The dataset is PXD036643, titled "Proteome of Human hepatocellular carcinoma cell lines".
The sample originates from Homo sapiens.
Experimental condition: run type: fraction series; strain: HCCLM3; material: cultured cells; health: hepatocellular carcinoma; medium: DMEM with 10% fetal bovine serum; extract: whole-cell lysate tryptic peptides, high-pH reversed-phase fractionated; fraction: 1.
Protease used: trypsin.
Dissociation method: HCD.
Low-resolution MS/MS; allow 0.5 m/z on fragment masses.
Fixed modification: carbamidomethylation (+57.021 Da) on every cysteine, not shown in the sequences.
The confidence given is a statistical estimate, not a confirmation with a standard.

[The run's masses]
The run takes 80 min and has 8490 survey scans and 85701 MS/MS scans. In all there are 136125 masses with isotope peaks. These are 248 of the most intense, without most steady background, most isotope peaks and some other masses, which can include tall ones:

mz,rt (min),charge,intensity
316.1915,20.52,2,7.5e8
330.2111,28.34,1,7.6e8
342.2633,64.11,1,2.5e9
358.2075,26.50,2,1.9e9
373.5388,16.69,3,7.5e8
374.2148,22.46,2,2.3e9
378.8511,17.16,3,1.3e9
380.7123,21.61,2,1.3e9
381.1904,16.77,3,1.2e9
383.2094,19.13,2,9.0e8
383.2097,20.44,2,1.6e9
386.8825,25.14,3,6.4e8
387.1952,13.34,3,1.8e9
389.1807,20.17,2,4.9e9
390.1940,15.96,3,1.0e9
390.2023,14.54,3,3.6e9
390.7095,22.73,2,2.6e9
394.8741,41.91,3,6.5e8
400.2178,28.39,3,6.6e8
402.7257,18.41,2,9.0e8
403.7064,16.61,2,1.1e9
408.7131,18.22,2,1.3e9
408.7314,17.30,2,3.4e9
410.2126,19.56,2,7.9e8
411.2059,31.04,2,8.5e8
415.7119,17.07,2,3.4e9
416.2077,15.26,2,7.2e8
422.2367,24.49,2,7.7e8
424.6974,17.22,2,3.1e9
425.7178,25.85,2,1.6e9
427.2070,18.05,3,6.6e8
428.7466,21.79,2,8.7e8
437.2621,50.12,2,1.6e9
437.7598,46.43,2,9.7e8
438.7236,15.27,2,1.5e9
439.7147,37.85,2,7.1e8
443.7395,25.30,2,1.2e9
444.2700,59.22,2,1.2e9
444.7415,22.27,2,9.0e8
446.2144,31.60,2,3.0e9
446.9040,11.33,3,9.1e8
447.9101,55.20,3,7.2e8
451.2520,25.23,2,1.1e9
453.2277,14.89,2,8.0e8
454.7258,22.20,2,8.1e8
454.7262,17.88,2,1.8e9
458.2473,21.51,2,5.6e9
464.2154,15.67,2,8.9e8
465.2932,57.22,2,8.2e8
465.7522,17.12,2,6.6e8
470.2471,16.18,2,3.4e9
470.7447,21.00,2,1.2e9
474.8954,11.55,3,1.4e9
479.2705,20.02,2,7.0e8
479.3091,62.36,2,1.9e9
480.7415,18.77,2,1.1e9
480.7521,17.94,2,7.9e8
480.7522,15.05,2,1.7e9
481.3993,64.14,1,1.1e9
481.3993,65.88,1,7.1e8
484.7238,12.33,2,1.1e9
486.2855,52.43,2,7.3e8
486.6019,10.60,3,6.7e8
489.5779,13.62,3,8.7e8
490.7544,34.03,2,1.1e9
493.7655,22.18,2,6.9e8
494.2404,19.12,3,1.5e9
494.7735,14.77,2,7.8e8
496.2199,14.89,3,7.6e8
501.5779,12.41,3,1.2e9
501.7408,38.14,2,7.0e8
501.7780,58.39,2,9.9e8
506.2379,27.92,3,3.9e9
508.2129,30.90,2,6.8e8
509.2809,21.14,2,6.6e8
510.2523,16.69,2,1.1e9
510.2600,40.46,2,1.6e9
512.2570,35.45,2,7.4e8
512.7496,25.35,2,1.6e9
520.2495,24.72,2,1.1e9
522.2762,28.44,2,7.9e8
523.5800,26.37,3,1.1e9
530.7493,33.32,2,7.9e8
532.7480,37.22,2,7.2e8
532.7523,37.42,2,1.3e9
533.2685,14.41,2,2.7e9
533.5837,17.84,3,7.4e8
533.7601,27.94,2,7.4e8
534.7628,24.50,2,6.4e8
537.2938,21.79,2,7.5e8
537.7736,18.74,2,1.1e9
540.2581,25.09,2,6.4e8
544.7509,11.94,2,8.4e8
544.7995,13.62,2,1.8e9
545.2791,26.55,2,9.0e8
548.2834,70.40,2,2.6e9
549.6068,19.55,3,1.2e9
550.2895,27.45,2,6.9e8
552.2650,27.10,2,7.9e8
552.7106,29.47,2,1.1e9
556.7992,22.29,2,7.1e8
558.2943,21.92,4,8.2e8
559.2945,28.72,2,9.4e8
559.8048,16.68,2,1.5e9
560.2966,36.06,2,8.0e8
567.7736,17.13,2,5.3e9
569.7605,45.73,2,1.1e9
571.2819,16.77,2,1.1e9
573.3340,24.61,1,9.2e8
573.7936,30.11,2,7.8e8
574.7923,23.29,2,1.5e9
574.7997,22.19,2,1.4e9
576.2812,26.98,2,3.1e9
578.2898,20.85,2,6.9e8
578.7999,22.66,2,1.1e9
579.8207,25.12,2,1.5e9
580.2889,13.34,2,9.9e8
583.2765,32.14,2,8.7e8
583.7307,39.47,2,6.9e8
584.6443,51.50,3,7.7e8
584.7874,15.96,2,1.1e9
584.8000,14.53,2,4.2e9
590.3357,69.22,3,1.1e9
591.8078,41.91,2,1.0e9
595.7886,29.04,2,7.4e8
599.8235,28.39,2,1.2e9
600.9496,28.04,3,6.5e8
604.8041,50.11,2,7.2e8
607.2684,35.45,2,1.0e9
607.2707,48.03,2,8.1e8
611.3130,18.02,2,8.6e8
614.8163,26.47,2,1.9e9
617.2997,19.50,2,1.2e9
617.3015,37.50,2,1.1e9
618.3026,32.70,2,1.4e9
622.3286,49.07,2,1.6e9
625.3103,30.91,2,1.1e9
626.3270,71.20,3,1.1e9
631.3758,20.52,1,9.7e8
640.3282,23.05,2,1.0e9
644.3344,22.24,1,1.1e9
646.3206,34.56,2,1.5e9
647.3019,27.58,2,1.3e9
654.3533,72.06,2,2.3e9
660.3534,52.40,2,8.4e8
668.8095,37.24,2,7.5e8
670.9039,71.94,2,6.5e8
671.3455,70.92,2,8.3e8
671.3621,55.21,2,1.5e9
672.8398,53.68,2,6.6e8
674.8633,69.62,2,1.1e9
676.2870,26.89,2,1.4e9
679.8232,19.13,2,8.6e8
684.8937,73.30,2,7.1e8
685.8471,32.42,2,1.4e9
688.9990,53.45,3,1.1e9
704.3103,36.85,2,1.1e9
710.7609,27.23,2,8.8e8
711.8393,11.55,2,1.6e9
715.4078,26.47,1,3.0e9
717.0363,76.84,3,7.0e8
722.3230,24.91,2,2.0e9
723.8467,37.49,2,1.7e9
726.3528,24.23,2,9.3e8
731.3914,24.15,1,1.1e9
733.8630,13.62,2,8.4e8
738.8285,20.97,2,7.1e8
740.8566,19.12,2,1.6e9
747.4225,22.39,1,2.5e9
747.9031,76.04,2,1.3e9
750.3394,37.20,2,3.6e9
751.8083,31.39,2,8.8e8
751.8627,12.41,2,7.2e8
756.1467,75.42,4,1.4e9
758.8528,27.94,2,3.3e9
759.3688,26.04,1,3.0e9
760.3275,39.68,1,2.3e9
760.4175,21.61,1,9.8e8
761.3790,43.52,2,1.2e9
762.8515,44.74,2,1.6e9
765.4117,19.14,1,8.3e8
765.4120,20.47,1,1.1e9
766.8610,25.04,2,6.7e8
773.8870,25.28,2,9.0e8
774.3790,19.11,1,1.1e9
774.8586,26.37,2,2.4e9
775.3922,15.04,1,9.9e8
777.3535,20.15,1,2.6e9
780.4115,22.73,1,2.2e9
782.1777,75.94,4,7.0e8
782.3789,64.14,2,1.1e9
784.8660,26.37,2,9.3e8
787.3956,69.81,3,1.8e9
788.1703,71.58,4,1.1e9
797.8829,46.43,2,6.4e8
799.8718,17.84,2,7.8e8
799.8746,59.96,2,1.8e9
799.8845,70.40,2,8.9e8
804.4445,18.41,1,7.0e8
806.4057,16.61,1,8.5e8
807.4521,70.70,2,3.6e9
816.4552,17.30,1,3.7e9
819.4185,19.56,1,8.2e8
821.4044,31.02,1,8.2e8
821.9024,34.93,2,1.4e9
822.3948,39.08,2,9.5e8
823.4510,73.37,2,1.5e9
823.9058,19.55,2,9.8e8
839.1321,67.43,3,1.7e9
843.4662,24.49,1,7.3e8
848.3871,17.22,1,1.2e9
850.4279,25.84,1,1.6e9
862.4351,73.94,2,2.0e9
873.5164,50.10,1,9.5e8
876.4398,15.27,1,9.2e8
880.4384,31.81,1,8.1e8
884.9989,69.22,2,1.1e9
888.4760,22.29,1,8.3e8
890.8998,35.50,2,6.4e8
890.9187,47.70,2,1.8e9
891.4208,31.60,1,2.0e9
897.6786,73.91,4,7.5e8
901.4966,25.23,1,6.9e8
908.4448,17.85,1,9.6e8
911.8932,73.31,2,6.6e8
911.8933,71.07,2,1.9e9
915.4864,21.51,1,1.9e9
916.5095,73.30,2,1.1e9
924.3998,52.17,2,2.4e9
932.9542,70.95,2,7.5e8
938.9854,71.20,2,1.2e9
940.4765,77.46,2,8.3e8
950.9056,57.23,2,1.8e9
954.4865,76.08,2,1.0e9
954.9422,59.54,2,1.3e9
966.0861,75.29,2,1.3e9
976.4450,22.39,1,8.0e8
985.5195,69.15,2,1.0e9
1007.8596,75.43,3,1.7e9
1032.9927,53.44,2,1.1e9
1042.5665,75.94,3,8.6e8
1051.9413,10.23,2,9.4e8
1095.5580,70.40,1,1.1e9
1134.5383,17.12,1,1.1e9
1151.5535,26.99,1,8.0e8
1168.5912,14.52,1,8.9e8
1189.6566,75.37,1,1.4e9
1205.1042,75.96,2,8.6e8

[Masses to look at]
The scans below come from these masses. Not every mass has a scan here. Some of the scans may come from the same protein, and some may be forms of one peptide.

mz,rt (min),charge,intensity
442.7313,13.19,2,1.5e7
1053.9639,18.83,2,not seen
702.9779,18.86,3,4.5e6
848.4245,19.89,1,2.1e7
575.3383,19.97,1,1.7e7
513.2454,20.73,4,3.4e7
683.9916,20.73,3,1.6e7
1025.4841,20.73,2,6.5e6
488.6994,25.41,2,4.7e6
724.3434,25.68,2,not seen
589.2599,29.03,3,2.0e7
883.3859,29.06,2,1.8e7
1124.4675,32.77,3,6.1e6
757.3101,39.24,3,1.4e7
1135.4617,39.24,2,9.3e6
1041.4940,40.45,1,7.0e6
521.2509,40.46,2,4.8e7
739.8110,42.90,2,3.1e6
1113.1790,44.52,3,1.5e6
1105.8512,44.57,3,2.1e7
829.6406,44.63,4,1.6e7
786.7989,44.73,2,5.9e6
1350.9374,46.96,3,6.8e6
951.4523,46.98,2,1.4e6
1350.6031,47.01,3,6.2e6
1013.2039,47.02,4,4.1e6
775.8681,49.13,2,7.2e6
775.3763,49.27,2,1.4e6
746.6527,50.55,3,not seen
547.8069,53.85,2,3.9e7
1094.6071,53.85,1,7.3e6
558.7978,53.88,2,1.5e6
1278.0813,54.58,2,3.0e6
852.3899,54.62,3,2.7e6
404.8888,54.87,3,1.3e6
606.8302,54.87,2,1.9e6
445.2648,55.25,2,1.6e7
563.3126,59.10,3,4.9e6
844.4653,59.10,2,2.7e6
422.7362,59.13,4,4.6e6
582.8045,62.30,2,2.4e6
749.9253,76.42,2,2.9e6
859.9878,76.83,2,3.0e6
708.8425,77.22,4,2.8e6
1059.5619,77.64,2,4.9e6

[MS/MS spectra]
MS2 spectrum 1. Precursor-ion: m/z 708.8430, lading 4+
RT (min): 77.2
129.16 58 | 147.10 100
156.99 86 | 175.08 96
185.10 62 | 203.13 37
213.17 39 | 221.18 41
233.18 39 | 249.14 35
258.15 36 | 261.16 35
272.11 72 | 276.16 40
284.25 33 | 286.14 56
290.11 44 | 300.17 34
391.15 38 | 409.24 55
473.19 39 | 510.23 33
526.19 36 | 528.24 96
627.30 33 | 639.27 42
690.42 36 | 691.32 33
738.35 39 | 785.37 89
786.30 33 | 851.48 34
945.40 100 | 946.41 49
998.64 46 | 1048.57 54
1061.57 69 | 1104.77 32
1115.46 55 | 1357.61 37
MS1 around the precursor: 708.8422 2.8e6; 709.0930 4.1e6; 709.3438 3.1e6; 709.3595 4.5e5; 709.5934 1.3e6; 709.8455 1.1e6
Best hit: SSDSTFLVLMSHGILEGICGTVHDEK
Conf.: 99%
From: Caspase-4 (CASP4, P49662)
Annotation: 147.10 (y1), 175.08 (b2), 272.11 (b3-H2O), 276.16 (y2), 290.11 (b3), 391.15 (y3), 473.19 (y8 2+), 510.23 (y14 3+ or y4-H2O), 528.24 (y4), 627.30 (y5), 738.35 (b7 or b14 2+), 785.37 (y7), 786.30 (y7 13C), 945.40 (y8), 946.41 (y8 13C), 998.64 (y18 2+), 1104.77 (y20 2+), 1115.46 (y10), 1357.61 (y12)

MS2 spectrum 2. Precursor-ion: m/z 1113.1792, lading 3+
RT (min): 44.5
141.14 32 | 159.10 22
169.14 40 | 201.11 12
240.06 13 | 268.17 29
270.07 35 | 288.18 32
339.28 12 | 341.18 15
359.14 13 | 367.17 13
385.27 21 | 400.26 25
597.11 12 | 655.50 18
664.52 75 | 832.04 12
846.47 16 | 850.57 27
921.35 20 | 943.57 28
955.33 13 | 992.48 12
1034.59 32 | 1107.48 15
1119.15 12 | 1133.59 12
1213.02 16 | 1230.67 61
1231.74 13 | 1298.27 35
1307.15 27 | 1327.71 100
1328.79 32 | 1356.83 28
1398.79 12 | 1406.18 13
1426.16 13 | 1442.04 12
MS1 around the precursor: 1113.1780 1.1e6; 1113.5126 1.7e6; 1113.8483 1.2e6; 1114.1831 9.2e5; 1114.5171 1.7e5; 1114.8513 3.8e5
Best hit: GTEAPAVVTEEEDDDEETAPPVIAPRPDHTK, carrying a sodium ion in place of a proton (+21.982 Da) at an undetermined site
Conf.: 90%
From: Serine/threonine-protein kinase PAK 2 (PAK2, Q13177)
Annotation: 141.14 (b2-H2O), 159.10 (b2), 270.07 (b3-H2O), 288.18 (b3), 341.18 (b4-H2O), 359.14 (b4), 367.17 (y3-H2O), 385.27 (y3), 664.52 (y12 2+), 846.47 (b16-H2O 2+), 850.57 (y7), 1034.59 (y9), 1107.48 (prec-H2O 3+), 1133.59 (y10), 1230.67 (y11), 1231.74 (y11 13C), 1298.27 (y23-H2O 2+), 1307.15 (y23 2+), 1327.71 (y12), 1328.79 (y12 13C), 1356.83 (y24 2+), 1398.79 (y13), 1406.18 (y25 2+), 1442.04 (y26 2+)

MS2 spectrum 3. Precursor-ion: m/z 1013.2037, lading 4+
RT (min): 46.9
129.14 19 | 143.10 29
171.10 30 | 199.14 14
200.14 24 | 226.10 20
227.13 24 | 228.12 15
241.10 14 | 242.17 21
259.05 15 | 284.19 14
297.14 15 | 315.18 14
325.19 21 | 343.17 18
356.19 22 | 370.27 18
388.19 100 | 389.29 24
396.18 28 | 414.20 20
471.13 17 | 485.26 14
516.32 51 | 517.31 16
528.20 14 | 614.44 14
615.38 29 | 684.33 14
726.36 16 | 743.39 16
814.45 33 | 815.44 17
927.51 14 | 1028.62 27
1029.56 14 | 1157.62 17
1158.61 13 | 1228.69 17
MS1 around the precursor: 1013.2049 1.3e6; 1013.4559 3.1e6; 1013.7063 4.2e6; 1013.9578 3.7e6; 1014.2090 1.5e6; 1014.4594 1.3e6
Best hit: AVATAAQAQTGPEEDSGSSEEESDSEEEAETLAQVKPSGK
Conf.: 90%
From: Treacle protein (TCOF1, Q13428)
Annotation: 129.14 (y1-H2O), 143.10 (a2), 171.10 (b2), 242.17 (b3), 315.18 (a4), 325.19 (b4-H2O), 343.17 (b4), 370.27 (y4-H2O), 388.19 (y4), 389.29 (y4 13C), 396.18 (b5-H2O), 414.20 (b5), 485.26 (b6), 516.32 (y5), 517.31 (y5 13C), 615.38 (y6), 684.33 (b8), 726.36 (y7-NH3), 743.39 (y7), 814.45 (y8), 815.44 (y8 13C), 927.51 (y9), 1028.62 (y10), 1029.56 (y10 13C), 1157.62 (y11), 1158.61 (y11 13C), 1228.69 (y12)

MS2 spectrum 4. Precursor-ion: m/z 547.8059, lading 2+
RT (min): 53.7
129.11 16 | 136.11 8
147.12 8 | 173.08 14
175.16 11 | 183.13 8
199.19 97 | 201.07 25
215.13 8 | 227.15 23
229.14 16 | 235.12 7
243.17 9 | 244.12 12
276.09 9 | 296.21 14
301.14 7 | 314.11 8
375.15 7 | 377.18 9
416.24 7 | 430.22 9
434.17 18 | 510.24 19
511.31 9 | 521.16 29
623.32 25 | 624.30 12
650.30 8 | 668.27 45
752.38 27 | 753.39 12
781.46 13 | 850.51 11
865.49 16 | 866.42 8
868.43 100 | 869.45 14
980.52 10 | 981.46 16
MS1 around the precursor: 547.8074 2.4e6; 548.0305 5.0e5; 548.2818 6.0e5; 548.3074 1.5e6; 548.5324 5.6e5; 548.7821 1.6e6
Best hit: IISIFSGTEK
Conf.: 99%
From: Serine/threonine-protein kinase PAK 2 (PAK2, Q13177)
Annotation: 129.11 (y1-H2O), 147.12 (y1), 199.19 (a2), 227.15 (b2), 276.09 (y2), 296.21 (b3-H2O), 314.11 (b3), 377.18 (y3), 416.24 (y4-H2O), 434.17 (y4), 521.16 (y5), 650.30 (y6-H2O), 668.27 (y6), 781.46 (y7), 868.43 (y8), 869.45 (y8 13C), 981.46 (y9)

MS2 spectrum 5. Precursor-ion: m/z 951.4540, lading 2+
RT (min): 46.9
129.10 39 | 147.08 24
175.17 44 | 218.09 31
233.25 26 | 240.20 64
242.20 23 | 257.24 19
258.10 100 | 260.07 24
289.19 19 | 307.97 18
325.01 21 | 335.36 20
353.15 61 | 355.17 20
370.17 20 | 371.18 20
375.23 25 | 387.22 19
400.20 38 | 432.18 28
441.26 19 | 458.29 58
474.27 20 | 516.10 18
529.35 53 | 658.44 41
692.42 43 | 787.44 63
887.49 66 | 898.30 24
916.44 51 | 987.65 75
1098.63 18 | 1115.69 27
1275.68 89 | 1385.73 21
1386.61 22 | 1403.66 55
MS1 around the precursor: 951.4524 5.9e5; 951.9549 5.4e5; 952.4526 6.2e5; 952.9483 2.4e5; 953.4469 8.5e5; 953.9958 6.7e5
Best hit: EQLQQCQAEEEAGLLR
Conf.: 99%
From: Isoform 2 of Serine/threonine-protein kinase TAO2 (TAOK2, Q9UL54-2) (or a close relative)
Annotation: 175.17 (y1), 240.20 (b2-H2O), 258.10 (b2), 353.15 (b3-H2O), 441.26 (y4-NH3), 458.29 (y4), 529.35 (y5), 658.44 (y6), 787.44 (y7 or b6), 898.30 (b7-NH3), 916.44 (y8), 987.65 (y9), 1098.63 (y10-NH3 or b9-NH3), 1115.69 (y10), 1275.68 (y11), 1385.73 (y12-H2O), 1386.61 (y12-NH3), 1403.66 (y12)

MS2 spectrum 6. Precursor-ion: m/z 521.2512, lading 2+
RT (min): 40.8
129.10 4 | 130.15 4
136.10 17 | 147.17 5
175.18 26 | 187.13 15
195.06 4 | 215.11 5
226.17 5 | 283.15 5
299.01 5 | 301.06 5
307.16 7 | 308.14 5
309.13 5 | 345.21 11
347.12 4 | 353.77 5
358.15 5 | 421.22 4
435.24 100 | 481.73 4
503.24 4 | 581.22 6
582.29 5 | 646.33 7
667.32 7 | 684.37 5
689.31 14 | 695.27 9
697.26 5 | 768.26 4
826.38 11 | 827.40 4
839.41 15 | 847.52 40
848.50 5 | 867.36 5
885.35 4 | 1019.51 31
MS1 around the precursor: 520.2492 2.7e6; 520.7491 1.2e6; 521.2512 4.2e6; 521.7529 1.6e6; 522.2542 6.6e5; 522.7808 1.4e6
Best hit: GDYPLEAVR plus a sodium ion in place of a proton (+21.982 Da), site not determined
Conf.: 90%
From: Pyruvate kinase PKM (PKM, P14618)
Annotation: 136.10 (immonium Y), 175.18 (y1), 195.06 (b2), 345.21 (y3), 358.15 (b3), 667.32 (y6-NH3), 684.37 (y6), 697.26 (b6), 768.26 (b7), 839.41 (a8), 847.52 (y7), 848.50 (y7 13C), 867.36 (b8)

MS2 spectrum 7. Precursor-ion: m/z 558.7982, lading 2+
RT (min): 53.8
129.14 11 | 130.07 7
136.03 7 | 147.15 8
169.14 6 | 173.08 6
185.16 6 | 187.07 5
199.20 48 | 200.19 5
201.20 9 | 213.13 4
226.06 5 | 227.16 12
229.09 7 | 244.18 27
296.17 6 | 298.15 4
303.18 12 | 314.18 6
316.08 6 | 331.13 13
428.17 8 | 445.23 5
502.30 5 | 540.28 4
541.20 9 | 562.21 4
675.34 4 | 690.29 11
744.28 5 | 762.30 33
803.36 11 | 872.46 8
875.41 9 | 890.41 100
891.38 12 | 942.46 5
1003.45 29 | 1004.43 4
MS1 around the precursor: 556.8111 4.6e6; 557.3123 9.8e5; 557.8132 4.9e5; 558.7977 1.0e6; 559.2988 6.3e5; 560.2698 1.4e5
Relative to scan 4, the neutral mass is about 21.98 Da heavier. The peaks in common include that scan's b2, b3 and y1. Moved by the same mass: that scan's y2 to 298.15, y6 to 690.29, y7 to 803.36, y8 to 890.41, y9 to 1003.45.
Best hit: IISIFSGTEK with a sodium ion in place of a proton (+21.982 Da) (unlocalised)
Conf.: 90%
From: Serine/threonine-protein kinase PAK 2 (PAK2, Q13177)
Annotation: 129.14 (y1-H2O), 147.15 (y1), 199.20 (a2), 227.16 (b2), 296.17 (b3-H2O), 298.15 (y2), 314.18 (b3), 502.30 (y9 2+), 690.29 (y6), 803.36 (y7), 872.46 (y8-H2O), 890.41 (y8), 891.38 (y8 13C), 942.46 (a9), 1003.45 (y9), 1004.43 (y9 13C)

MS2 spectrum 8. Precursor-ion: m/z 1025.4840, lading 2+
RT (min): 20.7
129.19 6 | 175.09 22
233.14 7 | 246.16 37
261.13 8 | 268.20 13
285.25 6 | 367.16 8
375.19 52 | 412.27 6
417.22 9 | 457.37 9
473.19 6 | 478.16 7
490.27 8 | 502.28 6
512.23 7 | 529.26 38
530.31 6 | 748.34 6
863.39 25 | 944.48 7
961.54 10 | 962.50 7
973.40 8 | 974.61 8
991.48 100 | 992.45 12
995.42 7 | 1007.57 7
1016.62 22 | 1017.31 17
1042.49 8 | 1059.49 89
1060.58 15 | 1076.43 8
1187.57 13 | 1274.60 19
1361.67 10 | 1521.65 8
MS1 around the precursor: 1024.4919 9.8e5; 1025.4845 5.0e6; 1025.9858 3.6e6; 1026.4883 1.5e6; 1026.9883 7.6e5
Best hit: KREDCSPADKPYIDEAR
Conf.: 99%
From: Carboxymethylenebutenolidase homolog (CMBL, Q96DG6)
Annotation: 175.09 (y1), 246.16 (y2), 268.20 (b2-NH3), 285.25 (b2), 375.19 (y3), 473.19 (y4-NH3), 490.27 (y4), 512.23 (b4-NH3), 529.26 (b4), 530.31 (b4 13C), 863.39 (y7), 944.48 (b8), 961.54 (y16 2+), 973.40 (y8-H2O), 991.48 (y8), 992.45 (y8 13C), 1016.62 (prec-H2O 2+), 1017.31 (prec-NH3 2+), 1042.49 (b9-NH3), 1059.49 (b9), 1060.58 (b9 13C), 1187.57 (b10), 1274.60 (y11), 1361.67 (y12), 1521.65 (y13)

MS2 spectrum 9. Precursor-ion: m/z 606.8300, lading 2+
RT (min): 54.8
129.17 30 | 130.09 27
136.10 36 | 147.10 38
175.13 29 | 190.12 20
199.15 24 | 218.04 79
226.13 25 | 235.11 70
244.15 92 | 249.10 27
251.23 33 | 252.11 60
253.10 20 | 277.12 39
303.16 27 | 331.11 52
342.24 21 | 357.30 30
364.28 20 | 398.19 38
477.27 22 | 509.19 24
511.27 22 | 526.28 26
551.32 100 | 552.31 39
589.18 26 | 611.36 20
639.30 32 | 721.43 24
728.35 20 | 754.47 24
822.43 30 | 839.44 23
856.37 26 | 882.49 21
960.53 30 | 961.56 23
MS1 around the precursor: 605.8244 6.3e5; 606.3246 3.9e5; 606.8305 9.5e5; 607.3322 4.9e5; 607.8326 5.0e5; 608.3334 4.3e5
Best hit: CGIQFLHLPK
Conf.: 99%
From: Glutathione S-transferase C-terminal domain-containing protein (GSTCD, Q8NEC7)
Annotation: 129.17 (y1-H2O), 147.10 (y1), 190.12 (a2), 218.04 (b2), 226.13 (y2-H2O), 244.15 (y2), 303.16 (a3), 331.11 (b3), 357.30 (y3), 477.27 (y4-NH3), 589.18 (b5-NH3), 754.47 (y6), 839.44 (b7-NH3), 856.37 (b7), 882.49 (y7)

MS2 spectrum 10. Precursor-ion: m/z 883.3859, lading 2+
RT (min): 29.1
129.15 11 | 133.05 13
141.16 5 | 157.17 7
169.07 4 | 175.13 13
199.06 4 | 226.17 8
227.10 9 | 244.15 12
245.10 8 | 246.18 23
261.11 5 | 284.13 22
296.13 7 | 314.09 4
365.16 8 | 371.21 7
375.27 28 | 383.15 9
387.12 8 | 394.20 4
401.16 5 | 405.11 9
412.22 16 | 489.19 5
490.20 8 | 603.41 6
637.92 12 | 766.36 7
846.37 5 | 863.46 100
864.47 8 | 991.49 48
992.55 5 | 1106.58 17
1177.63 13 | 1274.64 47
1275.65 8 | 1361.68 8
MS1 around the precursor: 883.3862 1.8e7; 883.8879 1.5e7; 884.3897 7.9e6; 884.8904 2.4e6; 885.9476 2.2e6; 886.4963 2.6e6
Against scan 8, this peptide measures about 284.20 Da lighter. The peaks in common include scan 8's y1, y2, y3, y4, y7, y8, y11 and y12. Moved by the same mass: scan 8's b4 to 245.10 (b2 here).
Best hit: EDCSPADKPYIDEAR
Conf.: 99%
From: Carboxymethylenebutenolidase homolog (CMBL, Q96DG6)
Annotation: 157.17 (y1-H2O), 175.13 (y1), 227.10 (b2-H2O), 245.10 (b2), 246.18 (y2), 375.27 (y3), 387.12 (b3-H2O), 405.11 (b3), 490.20 (y4), 603.41 (y5), 637.92 (y11 2+), 766.36 (y6), 846.37 (y7-NH3), 863.46 (y7), 864.47 (y7 13C), 991.49 (y8), 992.55 (y8 13C), 1106.58 (y9), 1177.63 (y10), 1274.64 (y11), 1275.65 (y11 13C), 1361.68 (y12)

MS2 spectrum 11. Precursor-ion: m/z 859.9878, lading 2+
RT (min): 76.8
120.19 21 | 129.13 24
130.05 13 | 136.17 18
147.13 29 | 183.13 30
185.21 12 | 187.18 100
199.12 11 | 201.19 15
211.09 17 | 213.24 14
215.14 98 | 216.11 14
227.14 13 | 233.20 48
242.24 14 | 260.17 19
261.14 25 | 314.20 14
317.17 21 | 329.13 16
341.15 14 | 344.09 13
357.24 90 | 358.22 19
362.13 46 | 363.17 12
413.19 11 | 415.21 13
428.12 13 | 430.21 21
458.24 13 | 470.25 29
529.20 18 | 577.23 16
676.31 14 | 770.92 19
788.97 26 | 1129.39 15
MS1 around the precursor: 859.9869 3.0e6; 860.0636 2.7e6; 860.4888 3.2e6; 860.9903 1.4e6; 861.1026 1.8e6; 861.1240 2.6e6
Best hit: TLFIFAENDVVIPLK
Conf.: 90%
From: Carboxymethylenebutenolidase homolog (CMBL, Q96DG6)
Annotation: 120.19 (immonium F), 129.13 (y1-H2O), 147.13 (y1), 187.18 (a2), 215.14 (b2), 242.24 (y2-H2O), 260.17 (y2), 344.09 (b3-H2O), 357.24 (y3), 358.22 (y3 13C), 362.13 (b3), 363.17 (b3 13C), 458.24 (b4-NH3), 470.25 (y4), 676.31 (b6-NH3)

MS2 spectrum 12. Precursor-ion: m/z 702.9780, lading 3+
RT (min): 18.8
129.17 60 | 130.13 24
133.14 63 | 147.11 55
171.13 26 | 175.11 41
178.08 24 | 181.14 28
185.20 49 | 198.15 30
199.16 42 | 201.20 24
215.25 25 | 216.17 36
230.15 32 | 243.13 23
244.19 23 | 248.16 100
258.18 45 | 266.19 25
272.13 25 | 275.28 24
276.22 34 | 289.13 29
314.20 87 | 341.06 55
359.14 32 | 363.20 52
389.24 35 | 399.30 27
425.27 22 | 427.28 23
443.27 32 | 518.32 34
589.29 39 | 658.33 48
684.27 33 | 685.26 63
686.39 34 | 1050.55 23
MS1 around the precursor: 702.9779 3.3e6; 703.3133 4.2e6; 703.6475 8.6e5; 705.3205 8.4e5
Best hit: ESCQSTVHQQDETTIDTK
Conf.: 90%
From: RB1-inducible coiled-coil protein 1 (RB1CC1, Q8TDY2)
Annotation: 129.17 (y1-H2O), 147.11 (y1), 248.16 (y2), 289.13 (y5 2+), 359.14 (b3-H2O), 363.20 (y3), 658.33 (y11 2+), 1050.55 (y9)

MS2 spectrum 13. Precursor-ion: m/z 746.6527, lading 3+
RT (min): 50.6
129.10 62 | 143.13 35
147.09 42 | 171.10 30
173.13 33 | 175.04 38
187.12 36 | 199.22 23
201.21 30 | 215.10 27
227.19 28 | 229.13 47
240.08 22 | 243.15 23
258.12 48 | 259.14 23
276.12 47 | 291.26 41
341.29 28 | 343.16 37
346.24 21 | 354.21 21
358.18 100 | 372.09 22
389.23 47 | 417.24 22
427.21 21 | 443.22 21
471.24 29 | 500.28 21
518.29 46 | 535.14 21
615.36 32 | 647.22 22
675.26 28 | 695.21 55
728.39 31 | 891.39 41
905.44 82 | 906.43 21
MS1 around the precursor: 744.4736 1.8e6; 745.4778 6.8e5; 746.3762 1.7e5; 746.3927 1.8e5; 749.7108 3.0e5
Best hit: AVETDVMNQETDPLCAECR
Conf.: 90%
From: Pseudouridylate synthase RPUSD2 (RPUSD2, Q8IZ73)
Annotation: 143.13 (a2), 171.10 (b2), 175.04 (y1), 535.14 (y4), 615.36 (b6), 695.21 (y5), 905.44 (y7), 906.43 (y7 13C)

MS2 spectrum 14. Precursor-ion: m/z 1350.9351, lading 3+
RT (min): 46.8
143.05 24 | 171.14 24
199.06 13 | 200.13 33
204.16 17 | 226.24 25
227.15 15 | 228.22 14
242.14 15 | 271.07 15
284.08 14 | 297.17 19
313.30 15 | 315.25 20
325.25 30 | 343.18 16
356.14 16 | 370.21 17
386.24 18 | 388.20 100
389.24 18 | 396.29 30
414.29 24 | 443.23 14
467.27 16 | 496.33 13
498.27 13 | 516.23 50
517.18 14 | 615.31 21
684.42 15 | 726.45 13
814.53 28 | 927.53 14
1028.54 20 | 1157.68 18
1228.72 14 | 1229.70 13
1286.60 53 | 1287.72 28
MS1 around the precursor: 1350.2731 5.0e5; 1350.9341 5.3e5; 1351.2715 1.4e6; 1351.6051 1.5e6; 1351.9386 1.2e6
Best hit: AVATAAQAQTGPEEDSGSSEEESDSEEEAETLAQVKPSGK at M+1
Conf.: 85%
Competing matches: another sequence or form (15%)
From: Treacle protein (TCOF1, Q13428)
Annotation: 143.05 (a2), 171.14 (b2), 204.16 (y2), 242.14 (b3), 315.25 (a4), 325.25 (b4-H2O), 343.18 (b4), 370.21 (y4-H2O), 386.24 (a5), 388.20 (y4), 389.24 (y4 13C), 396.29 (b5-H2O), 414.29 (b5), 467.27 (b6-H2O), 498.27 (y5-H2O), 516.23 (y5), 517.18 (y5 13C), 615.31 (y6), 684.42 (b8), 726.45 (y7-NH3), 814.53 (y8), 927.53 (y9), 1028.54 (y10), 1157.68 (y11), 1228.72 (y12), 1229.70 (y12 13C)

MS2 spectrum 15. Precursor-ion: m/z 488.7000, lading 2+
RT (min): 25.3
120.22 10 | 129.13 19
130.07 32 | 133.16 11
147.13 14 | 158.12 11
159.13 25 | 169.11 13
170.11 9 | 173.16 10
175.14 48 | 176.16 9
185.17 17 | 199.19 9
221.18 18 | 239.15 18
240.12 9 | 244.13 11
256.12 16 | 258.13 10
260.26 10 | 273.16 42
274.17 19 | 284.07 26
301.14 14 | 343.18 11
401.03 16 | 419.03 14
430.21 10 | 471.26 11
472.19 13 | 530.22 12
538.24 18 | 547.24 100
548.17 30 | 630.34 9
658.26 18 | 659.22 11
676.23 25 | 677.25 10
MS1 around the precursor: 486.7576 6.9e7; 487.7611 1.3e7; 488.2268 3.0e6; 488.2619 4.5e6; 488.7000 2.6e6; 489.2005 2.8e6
Best hit: NWEPCDR
Conf.: 90%
From: E3 ubiquitin-protein ligase XIAP (XIAP, P98170)
Annotation: 158.12 (y1-NH3), 159.13 (immonium W), 175.14 (y1), 273.16 (a2), 284.07 (b2-NH3), 301.14 (b2), 430.21 (b3), 530.22 (y4-NH3), 547.24 (y4), 548.17 (y4 13C), 658.26 (y5-H2O), 676.23 (y5), 677.25 (y5 13C)

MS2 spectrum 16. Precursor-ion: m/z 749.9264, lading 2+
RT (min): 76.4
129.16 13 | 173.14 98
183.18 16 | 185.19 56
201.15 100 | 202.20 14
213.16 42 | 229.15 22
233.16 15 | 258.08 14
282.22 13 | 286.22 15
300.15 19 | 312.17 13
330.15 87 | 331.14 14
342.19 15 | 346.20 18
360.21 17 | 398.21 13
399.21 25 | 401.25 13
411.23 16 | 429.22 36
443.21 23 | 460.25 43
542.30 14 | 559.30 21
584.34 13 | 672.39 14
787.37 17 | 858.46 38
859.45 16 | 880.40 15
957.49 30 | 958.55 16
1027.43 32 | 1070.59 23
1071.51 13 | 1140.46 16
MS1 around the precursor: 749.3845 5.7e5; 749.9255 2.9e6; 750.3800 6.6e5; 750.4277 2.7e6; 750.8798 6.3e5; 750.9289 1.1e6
Best hit: SLEVLVADLVNAQK
Conf.: 99%
From: E3 ubiquitin-protein ligase XIAP (XIAP, P98170)
Annotation: 129.16 (y1-H2O), 173.14 (a2), 183.18 (b2-H2O), 201.15 (b2), 258.08 (y2-NH3), 312.17 (b3-H2O), 330.15 (b3), 346.20 (y3), 401.25 (a4), 411.23 (b4-H2O), 429.22 (b4), 443.21 (y4-NH3), 460.25 (y4), 542.30 (b5), 559.30 (y5), 672.39 (y6), 787.37 (y7), 858.46 (y8), 859.45 (y8 13C), 957.49 (y9), 958.55 (y9 13C), 1070.59 (y10), 1071.51 (y10 13C)

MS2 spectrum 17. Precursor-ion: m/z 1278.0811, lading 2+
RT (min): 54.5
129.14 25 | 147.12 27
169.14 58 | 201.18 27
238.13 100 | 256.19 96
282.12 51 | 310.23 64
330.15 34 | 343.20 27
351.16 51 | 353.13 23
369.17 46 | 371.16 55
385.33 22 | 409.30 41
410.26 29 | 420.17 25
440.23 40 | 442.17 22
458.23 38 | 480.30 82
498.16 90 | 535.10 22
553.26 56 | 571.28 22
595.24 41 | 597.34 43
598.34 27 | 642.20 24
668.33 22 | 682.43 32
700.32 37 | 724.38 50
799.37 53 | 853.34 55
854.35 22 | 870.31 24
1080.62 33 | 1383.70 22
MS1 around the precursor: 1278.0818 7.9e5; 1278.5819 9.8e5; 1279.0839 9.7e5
Best hit: DSPASLEVASSQSSENLEEDAVYK
Conf.: 99%
From: Caspase-4 (CASP4, P49662)
Annotation: 129.14 (y1-H2O), 147.12 (y1), 282.12 (b3-H2O), 310.23 (y2), 343.20 (a4), 353.13 (b4-H2O), 371.16 (b4), 409.30 (y3), 440.23 (b5-H2O), 458.23 (b5), 480.30 (y4), 553.26 (b6-H2O), 571.28 (b6), 595.24 (y5), 700.32 (b7), 724.38 (y6), 799.37 (b8), 853.34 (y7), 854.35 (y7 13C), 870.31 (b9), 1080.62 (y9), 1383.70 (y12)

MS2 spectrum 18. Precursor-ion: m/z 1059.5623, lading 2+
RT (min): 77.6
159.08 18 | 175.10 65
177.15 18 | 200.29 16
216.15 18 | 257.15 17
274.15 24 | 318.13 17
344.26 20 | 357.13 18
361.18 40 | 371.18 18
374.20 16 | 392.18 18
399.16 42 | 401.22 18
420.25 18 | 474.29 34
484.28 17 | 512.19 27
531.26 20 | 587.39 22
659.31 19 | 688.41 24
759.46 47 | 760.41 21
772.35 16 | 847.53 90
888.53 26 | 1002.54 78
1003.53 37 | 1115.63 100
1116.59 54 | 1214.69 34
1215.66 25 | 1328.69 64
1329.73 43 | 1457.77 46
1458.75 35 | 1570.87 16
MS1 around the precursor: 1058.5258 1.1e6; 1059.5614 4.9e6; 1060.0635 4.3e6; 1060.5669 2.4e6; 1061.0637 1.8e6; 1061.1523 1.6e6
Best hit: SCQTALVEILDVIVRSFAP
Conf.: 90%
From: Isoleucine--tRNA ligase, mitochondrial (IARS2, Q9NSE4)
Annotation: 531.26 (b5-NH3), 659.31 (y6-NH3), 760.41 (b7), 888.53 (y8), 1002.54 (b9), 1003.53 (y9), 1115.63 (b10), 1457.77 (y13), 1458.75 (y13 13C), 1570.87 (y14)

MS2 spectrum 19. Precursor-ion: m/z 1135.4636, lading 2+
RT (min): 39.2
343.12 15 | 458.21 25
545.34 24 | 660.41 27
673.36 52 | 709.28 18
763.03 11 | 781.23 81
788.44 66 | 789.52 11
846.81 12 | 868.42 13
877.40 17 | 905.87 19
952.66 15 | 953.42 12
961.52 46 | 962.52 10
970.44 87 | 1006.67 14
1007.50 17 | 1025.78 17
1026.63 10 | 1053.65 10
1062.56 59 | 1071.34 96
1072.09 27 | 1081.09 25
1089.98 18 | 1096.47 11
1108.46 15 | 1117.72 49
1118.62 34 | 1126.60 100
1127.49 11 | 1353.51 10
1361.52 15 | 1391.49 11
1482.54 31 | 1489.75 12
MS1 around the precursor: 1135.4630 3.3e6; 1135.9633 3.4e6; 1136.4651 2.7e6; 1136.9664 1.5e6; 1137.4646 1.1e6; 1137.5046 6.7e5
Best hit: ECCHGDLLECADDRADLAK and a sodium ion in place of a proton (+21.982 Da), position not fixed by the fragments
Conf.: 90%
From: Albumin (ALB, P02769, Bos taurus), a common contaminant
Annotation: 673.36 (y6), 781.23 (b6), 788.44 (y7), 789.52 (y7 13C), 877.40 (b14 2+), 970.44 (b16 2+), 1007.50 (b8), 1062.56 (b18 2+), 1071.34 (y18 2+), 1108.46 (a9), 1126.60 (prec-H2O 2+), 1482.54 (b12), 1489.75 (y13)

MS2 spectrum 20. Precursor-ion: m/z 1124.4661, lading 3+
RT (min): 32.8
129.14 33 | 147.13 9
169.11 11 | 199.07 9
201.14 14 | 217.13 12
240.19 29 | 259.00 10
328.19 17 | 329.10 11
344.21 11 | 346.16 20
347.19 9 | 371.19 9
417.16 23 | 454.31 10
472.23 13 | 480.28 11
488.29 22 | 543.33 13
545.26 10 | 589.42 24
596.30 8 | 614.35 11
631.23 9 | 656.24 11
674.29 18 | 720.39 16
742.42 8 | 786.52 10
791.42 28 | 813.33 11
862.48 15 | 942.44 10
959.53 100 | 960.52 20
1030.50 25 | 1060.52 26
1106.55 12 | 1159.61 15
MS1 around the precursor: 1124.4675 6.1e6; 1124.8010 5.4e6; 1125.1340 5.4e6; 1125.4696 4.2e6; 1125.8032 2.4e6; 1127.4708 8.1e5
Best hit: AEKPMDNSESSEESSDSADSEEAPAAMTAAQAK
Conf.: 90%
From: Treacle protein (TCOF1, Q13428)
Annotation: 129.14 (y1-H2O), 147.13 (y1), 201.14 (b2), 328.19 (y3-H2O), 346.16 (y3), 417.16 (y4), 480.28 (y10 2+), 488.29 (y5), 545.26 (b10 2+), 589.42 (y6), 720.39 (y7), 791.42 (y8), 862.48 (y9), 959.53 (y10), 960.52 (y10 13C), 1030.50 (y11), 1159.61 (y12)

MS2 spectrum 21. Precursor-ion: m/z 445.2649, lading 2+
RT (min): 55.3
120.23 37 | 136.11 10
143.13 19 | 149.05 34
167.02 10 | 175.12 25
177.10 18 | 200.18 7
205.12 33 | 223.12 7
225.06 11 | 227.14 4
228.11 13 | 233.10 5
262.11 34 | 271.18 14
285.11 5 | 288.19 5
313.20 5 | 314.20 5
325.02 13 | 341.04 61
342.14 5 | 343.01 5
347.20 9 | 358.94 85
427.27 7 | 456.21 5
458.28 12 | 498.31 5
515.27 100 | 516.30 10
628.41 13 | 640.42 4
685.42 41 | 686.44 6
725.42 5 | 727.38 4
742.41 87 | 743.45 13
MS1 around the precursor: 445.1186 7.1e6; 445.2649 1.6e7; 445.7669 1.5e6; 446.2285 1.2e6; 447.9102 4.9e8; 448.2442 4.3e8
Best hit: FGGIGGILR
Conf.: 99%
From: Eukaryotic peptide chain release factor subunit 1 (ETF1, P62495)
Annotation: 175.12 (y1), 177.10 (a2), 205.12 (b2), 262.11 (b3), 271.18 (y2-NH3), 288.19 (y2), 347.20 (a4), 458.28 (y4), 498.31 (y5-NH3), 515.27 (y5), 516.30 (y5 13C), 628.41 (y6), 685.42 (y7), 686.44 (y7 13C), 725.42 (y8-NH3), 742.41 (y8), 743.45 (y8 13C)

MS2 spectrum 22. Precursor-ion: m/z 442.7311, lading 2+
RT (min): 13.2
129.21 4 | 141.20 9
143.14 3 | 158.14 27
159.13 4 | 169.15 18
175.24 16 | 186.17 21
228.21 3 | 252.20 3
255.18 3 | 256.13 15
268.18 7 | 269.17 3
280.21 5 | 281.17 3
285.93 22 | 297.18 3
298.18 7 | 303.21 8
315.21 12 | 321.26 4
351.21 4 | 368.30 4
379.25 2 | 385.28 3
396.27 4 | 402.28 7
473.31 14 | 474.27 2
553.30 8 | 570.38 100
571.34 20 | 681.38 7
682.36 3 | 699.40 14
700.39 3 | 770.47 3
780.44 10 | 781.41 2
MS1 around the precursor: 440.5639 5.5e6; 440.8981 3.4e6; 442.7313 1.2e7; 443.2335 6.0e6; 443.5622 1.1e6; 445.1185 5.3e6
Best hit: unassigned

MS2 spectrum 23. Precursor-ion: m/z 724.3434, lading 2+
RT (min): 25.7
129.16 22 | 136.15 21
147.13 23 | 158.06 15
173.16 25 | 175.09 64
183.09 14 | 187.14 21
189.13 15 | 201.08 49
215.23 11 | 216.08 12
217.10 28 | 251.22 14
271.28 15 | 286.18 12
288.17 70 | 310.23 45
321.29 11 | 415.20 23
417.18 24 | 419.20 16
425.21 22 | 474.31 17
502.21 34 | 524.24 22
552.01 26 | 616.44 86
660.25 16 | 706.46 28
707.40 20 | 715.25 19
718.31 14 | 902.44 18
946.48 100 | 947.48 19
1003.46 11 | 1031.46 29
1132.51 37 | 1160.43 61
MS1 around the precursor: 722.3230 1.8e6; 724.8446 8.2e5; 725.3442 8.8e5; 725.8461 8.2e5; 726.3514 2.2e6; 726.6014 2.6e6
Best hit: SEERPMTAEELR
Conf.: 99%
From: Protein SPT2 homolog (SPTY2D1, Q68D10)
Annotation: 158.06 (y1-NH3), 175.09 (y1), 189.13 (a2), 217.10 (b2), 288.17 (y2), 417.18 (y3), 425.21 (y7 2+), 502.21 (b4), 552.01 (y9 2+), 616.44 (y10 2+), 715.25 (prec-H2O 2+), 718.31 (y6), 902.44 (b8), 946.48 (y8), 947.48 (y8 13C), 1003.46 (a9), 1031.46 (b9), 1132.51 (a10), 1160.43 (b10)

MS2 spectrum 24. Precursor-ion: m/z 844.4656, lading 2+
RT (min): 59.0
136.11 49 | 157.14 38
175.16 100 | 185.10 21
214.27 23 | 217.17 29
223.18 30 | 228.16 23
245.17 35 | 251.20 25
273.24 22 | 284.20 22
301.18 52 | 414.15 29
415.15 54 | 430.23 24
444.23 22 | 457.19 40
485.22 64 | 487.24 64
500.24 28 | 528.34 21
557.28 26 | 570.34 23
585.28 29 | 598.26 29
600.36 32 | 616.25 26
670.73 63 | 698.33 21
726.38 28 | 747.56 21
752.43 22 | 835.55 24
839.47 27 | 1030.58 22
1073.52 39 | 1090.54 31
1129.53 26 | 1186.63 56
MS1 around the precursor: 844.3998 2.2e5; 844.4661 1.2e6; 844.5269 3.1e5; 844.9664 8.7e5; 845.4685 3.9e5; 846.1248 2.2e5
Best hit: AIYHLQLFEELRR
Conf.: 99%
From: Pyruvate kinase PKM (PKM, P14618)
Annotation: 136.11 (immonium Y), 157.14 (a2), 175.16 (y1), 185.10 (b2), 444.23 (y3), 457.19 (a4), 485.22 (b4), 570.34 (a5), 598.26 (b5), 670.73 (y10 2+), 698.33 (a6), 726.38 (b6), 752.43 (y11 2+), 835.55 (prec-H2O 2+), 839.47 (b7), 1073.52 (y8-NH3), 1090.54 (y8), 1186.63 (y9-NH3)

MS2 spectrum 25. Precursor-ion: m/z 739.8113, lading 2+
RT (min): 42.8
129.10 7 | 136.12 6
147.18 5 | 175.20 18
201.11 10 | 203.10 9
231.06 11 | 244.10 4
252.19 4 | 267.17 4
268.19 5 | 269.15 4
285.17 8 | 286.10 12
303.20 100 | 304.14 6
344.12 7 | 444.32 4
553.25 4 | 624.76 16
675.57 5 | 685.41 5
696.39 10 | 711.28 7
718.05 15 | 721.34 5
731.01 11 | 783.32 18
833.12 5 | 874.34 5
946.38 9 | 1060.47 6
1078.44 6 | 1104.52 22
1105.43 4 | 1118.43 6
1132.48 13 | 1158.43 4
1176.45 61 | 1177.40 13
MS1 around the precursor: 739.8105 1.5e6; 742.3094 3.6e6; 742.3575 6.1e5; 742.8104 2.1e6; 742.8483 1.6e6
Best hit: TELSQSDMFDQR with a sodium ion in place of a proton (+21.982 Da); the site is not settled
Conf.: 90%
From: Eukaryotic peptide chain release factor subunit 1 (ETF1, P62495)
Annotation: 175.20 (y1), 203.10 (a2), 231.06 (b2), 285.17 (y2-H2O), 286.10 (y2-NH3), 303.20 (y2), 344.12 (b3), 624.76 (y10 2+), 696.39 (y5), 731.01 (prec-H2O 2+), 783.32 (b7), 1118.43 (y9-NH3), 1158.43 (b10-H2O), 1176.45 (b10), 1177.40 (b10 13C)

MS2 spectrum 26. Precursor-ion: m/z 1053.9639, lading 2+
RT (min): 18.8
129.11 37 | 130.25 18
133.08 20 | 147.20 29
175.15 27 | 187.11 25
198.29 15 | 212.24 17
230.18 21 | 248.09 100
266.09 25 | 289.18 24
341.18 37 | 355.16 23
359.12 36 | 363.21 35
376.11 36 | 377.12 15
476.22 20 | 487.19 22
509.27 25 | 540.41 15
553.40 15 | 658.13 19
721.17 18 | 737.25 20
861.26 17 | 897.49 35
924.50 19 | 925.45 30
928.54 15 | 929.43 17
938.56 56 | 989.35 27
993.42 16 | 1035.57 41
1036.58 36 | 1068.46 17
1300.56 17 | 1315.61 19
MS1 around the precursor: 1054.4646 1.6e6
Same neutral mass as scan 12, at another charge and at about the same time. The peaks in common include scan 12's y1, y2 and y3.
Best hit: ESCQSTVHQQDETTIDTK
Conf.: 99%
From: RB1-inducible coiled-coil protein 1 (RB1CC1, Q8TDY2)
Annotation: 129.11 (y1-H2O), 147.20 (y1), 230.18 (y2-H2O), 248.09 (y2), 359.12 (b3-H2O), 363.21 (y3), 476.22 (y4), 487.19 (b4-H2O), 929.43 (b8), 989.35 (y17 2+), 1300.56 (b11), 1315.61 (y11)

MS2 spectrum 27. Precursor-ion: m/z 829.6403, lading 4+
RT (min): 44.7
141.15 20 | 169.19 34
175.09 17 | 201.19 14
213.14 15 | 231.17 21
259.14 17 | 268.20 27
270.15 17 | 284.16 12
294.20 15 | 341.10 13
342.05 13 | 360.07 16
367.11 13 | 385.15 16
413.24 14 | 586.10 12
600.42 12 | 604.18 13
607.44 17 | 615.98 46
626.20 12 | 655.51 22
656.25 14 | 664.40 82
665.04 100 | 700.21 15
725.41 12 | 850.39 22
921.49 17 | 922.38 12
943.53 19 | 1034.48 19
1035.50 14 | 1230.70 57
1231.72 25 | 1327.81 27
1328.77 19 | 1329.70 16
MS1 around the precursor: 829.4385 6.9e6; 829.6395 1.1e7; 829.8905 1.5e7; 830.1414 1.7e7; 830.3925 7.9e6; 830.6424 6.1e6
Against scan 2, this peptide measures about 21.98 Da lighter. Recurring here: scan 2's y3, y7, y9, y11, y12 and y12 2+.
Best hit: GTEAPAVVTEEEDDDEETAPPVIAPRPDHTK
Conf.: 90%
From: Serine/threonine-protein kinase PAK 2 (PAK2, Q13177)
Annotation: 141.15 (b2-H2O), 231.17 (y2-NH3), 270.15 (b3-H2O), 341.10 (b4-H2O), 367.11 (y3-H2O), 385.15 (y3), 615.98 (y11 2+), 626.20 (b7), 664.40 (y12 2+), 700.21 (y13 2+), 725.41 (b8), 850.39 (y7), 921.49 (y8), 922.38 (y8 13C), 1034.48 (y9), 1035.50 (y9 13C), 1230.70 (y11), 1231.72 (y11 13C), 1327.81 (y12), 1328.77 (y12 13C)

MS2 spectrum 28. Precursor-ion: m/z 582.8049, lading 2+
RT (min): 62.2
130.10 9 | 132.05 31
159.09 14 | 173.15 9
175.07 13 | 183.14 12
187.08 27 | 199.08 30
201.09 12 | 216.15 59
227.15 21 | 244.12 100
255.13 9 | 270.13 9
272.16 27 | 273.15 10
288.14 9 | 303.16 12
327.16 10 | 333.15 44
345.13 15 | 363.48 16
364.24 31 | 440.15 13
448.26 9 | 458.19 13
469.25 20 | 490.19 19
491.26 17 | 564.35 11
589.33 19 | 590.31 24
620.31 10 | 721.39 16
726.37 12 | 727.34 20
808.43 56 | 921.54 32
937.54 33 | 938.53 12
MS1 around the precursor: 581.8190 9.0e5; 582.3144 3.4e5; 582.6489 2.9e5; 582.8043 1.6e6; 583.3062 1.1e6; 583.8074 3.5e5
Best hit: GWISTSSIWK
Conf.: 99%
From: Isoleucine--tRNA ligase, mitochondrial (IARS2, Q9NSE4)
Annotation: 130.10 (y1-NH3), 159.09 (immonium W), 216.15 (a2), 244.12 (b2), 333.15 (y2), 620.31 (y5), 721.39 (y6), 808.43 (y7), 921.54 (y8)

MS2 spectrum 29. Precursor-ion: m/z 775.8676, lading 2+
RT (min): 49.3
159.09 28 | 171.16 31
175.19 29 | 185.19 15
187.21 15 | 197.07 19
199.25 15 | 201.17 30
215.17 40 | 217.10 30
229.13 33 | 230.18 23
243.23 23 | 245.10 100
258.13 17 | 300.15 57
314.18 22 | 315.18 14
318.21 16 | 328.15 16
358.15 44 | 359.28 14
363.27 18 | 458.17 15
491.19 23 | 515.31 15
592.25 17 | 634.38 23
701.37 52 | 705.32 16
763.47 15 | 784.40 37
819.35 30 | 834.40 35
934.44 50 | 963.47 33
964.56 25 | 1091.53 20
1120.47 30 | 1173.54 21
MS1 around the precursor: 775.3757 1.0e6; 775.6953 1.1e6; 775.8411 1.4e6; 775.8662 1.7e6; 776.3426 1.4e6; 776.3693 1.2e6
Best hit: LDETQ(+0.98)EAEFQALR
Conf.: 70%
Competing matches: LDETQEAEFQALR at M+1 (5%); another sequence or form (25%)
From: Isoform 2 of Serine/threonine-protein kinase TAO2 (TAOK2, Q9UL54-2), if the peptide is right
Annotation for the leading candidate: 175.19 (y1), 201.17 (a2), 229.13 (b2), 358.15 (b3), 359.28 (y3), 634.38 (y5), 763.47 (y6), 834.40 (y7), 963.47 (y8), 964.56 (y8 13C)

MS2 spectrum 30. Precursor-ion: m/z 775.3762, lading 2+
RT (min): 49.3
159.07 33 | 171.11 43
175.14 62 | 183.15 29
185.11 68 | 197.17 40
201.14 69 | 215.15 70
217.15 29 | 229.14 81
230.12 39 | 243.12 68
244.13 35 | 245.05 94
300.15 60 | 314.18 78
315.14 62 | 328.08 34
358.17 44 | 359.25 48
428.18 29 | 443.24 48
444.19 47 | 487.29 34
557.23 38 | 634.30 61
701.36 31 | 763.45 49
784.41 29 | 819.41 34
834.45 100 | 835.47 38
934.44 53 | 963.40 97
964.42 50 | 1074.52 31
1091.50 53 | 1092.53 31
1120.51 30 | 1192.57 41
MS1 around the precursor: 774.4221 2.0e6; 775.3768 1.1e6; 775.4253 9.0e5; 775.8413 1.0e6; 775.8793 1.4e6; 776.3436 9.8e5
Best hit: LDETQEAEFQALR
Conf.: 99%
From: Isoform 2 of Serine/threonine-protein kinase TAO2 (TAOK2, Q9UL54-2)
Annotation: 175.14 (y1), 201.14 (a2), 229.14 (b2), 358.17 (b3), 359.25 (y3), 487.29 (y4), 634.30 (y5), 763.45 (y6), 834.45 (y7), 835.47 (y7 13C), 963.40 (y8), 964.42 (y8 13C), 1091.50 (y9), 1092.53 (y9 13C), 1192.57 (y10)

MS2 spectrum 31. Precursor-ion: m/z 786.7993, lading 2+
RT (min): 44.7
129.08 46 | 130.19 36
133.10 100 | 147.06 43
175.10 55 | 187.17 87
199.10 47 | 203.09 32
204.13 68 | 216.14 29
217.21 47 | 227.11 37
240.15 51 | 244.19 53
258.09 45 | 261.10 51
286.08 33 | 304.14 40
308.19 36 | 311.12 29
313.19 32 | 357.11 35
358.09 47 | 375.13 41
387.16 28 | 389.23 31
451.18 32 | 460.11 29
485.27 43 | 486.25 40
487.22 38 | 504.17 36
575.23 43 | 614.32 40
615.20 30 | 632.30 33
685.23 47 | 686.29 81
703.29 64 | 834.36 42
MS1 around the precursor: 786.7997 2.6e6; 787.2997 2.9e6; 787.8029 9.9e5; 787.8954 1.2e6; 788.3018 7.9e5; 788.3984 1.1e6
Best hit: QDMEQAMTSSEMAN
Conf.: 99%
From: ADP-ribosylation factor-like protein 1 (ARL1, P40616)
Annotation: 133.10 (y1), 204.13 (y2), 216.14 (a2), 227.11 (b2-NH3), 244.19 (b2), 357.11 (b3-H2O), 358.09 (b3-NH3), 375.13 (b3), 504.17 (b4), 632.30 (b5), 686.29 (b6-NH3), 703.29 (b6), 834.36 (b7)

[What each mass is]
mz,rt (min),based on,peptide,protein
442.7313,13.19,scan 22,unknown,-
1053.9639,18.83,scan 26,ESCQSTVHQQDETTIDTK,RB1CC1
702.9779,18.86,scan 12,ESCQSTVHQQDETTIDTK,RB1CC1
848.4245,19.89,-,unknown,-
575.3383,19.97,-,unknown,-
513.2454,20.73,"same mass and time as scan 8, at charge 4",KREDCSPADKPYIDEAR,CMBL
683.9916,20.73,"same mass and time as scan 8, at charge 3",KREDCSPADKPYIDEAR,CMBL
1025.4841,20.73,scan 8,KREDCSPADKPYIDEAR,CMBL
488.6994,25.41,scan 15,NWEPCDR,XIAP
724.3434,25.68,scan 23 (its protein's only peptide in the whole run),SEERPMTAEELR,SPTY2D1 (rests on one peptide)
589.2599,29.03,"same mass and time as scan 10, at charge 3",EDCSPADKPYIDEAR,CMBL
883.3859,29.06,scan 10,EDCSPADKPYIDEAR,CMBL
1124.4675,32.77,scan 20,AEKPMDNSESSEESSDSADSEEAPAAMTAAQAK,TCOF1
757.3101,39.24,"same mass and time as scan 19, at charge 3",ECCHGDLLECADDRADLAK + a sodium ion in place of a proton (+21.982 Da) (site open),"ALB of Bos taurus, a contaminant"
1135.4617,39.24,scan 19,"ECCHGDLLECADDRADLAK, carrying a sodium ion in place of a proton (+21.982 Da) at an undetermined site","ALB of Bos taurus, a contaminant"
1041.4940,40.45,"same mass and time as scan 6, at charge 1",GDYPLEAVR with a sodium ion in place of a proton (+21.982 Da); the site is not settled,PKM
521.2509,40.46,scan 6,GDYPLEAVR + a sodium ion in place of a proton (+21.982 Da) (site open),PKM
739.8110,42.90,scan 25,"TELSQSDMFDQR, carrying a sodium ion in place of a proton (+21.982 Da) at an undetermined site",ETF1
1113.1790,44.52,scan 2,GTEAPAVVTEEEDDDEETAPPVIAPRPDHTK + a sodium ion in place of a proton (+21.982 Da) (site open),PAK2
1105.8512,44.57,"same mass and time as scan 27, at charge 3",GTEAPAVVTEEEDDDEETAPPVIAPRPDHTK,PAK2
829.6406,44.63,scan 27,GTEAPAVVTEEEDDDEETAPPVIAPRPDHTK,PAK2
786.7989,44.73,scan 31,QDMEQAMTSSEMAN,ARL1
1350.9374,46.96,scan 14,AVATAAQAQTGPEEDSGSSEEESDSEEEAETLAQVKPSGK at M+1,TCOF1
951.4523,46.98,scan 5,EQLQQCQAEEEAGLLR,TAOK2 (or a close relative)
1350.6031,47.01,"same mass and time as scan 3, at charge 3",AVATAAQAQTGPEEDSGSSEEESDSEEEAETLAQVKPSGK,TCOF1
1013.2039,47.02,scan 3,AVATAAQAQTGPEEDSGSSEEESDSEEEAETLAQVKPSGK,TCOF1
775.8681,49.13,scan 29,LDETQ(+0.98)EAEFQALR (uncertain),"TAOK2, if the peptide is right"
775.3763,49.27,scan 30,LDETQEAEFQALR,TAOK2
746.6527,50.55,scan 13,AVETDVMNQETDPLCAECR,RPUSD2
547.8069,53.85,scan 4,IISIFSGTEK,PAK2
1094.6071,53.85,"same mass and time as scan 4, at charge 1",IISIFSGTEK,PAK2
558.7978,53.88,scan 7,"IISIFSGTEK, carrying a sodium ion in place of a proton (+21.982 Da) at an undetermined site",PAK2
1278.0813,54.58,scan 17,DSPASLEVASSQSSENLEEDAVYK,CASP4
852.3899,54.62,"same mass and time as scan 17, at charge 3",DSPASLEVASSQSSENLEEDAVYK,CASP4
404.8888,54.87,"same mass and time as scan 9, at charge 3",CGIQFLHLPK,GSTCD
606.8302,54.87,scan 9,CGIQFLHLPK,GSTCD
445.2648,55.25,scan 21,FGGIGGILR,ETF1
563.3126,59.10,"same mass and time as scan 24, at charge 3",AIYHLQLFEELRR,PKM
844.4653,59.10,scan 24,AIYHLQLFEELRR,PKM
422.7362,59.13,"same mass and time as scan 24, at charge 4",AIYHLQLFEELRR,PKM
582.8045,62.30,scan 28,GWISTSSIWK,IARS2
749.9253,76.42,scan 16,SLEVLVADLVNAQK,XIAP
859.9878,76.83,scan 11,TLFIFAENDVVIPLK,CMBL
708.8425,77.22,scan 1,SSDSTFLVLMSHGILEGICGTVHDEK,CASP4
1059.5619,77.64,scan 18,SCQTALVEILDVIVRSFAP,IARS2

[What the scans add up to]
- Scans 1 and 17: 2 peptides of Caspase-4 (CASP4, P49662). These scans cover residues 199-224 and 270-293 of its 377 residues.
- Scans 2, 4, 7 and 27: 2 peptides of Serine/threonine-protein kinase PAK 2 (PAK2, Q13177). These scans cover residues 53-62 and 161-191 of its 524 residues.
- Scans 3, 14 and 20: 2 peptides of Treacle protein (TCOF1, Q13428). These scans cover residues 601-633 and 853-892 of its 1488 residues.
- Scans 5 and 30: 2 peptides of Isoform 2 of Serine/threonine-protein kinase TAO2 (TAOK2, Q9UL54-2). These scans cover residues 618-633 and 818-830 of its 1049 residues. 1 of the peptides could also come from a close relative. Scan 29 may belong here too.
- Scans 6 and 24: 2 peptides of Pyruvate kinase PKM (PKM, P14618). These scans cover residues 368-376 and 388-400 of its 531 residues.
- Scans 8, 10 and 11: 3 peptides of Carboxymethylenebutenolidase homolog (CMBL, Q96DG6). These scans cover residues 171-185 and 218-234 of its 245 residues.
- Scans 15 and 16: 2 peptides of E3 ubiquitin-protein ligase XIAP (XIAP, P98170). These scans cover residues 209-215 and 406-419 of its 497 residues.
- Scans 18 and 28: 2 peptides of Isoleucine--tRNA ligase, mitochondrial (IARS2, Q9NSE4). These scans cover residues 818-836 and 862-871 of its 1012 residues.
- Scans 21 and 25: 2 peptides of Eukaryotic peptide chain release factor subunit 1 (ETF1, P62495). These scans cover residues 234-245 and 406-414 of its 437 residues.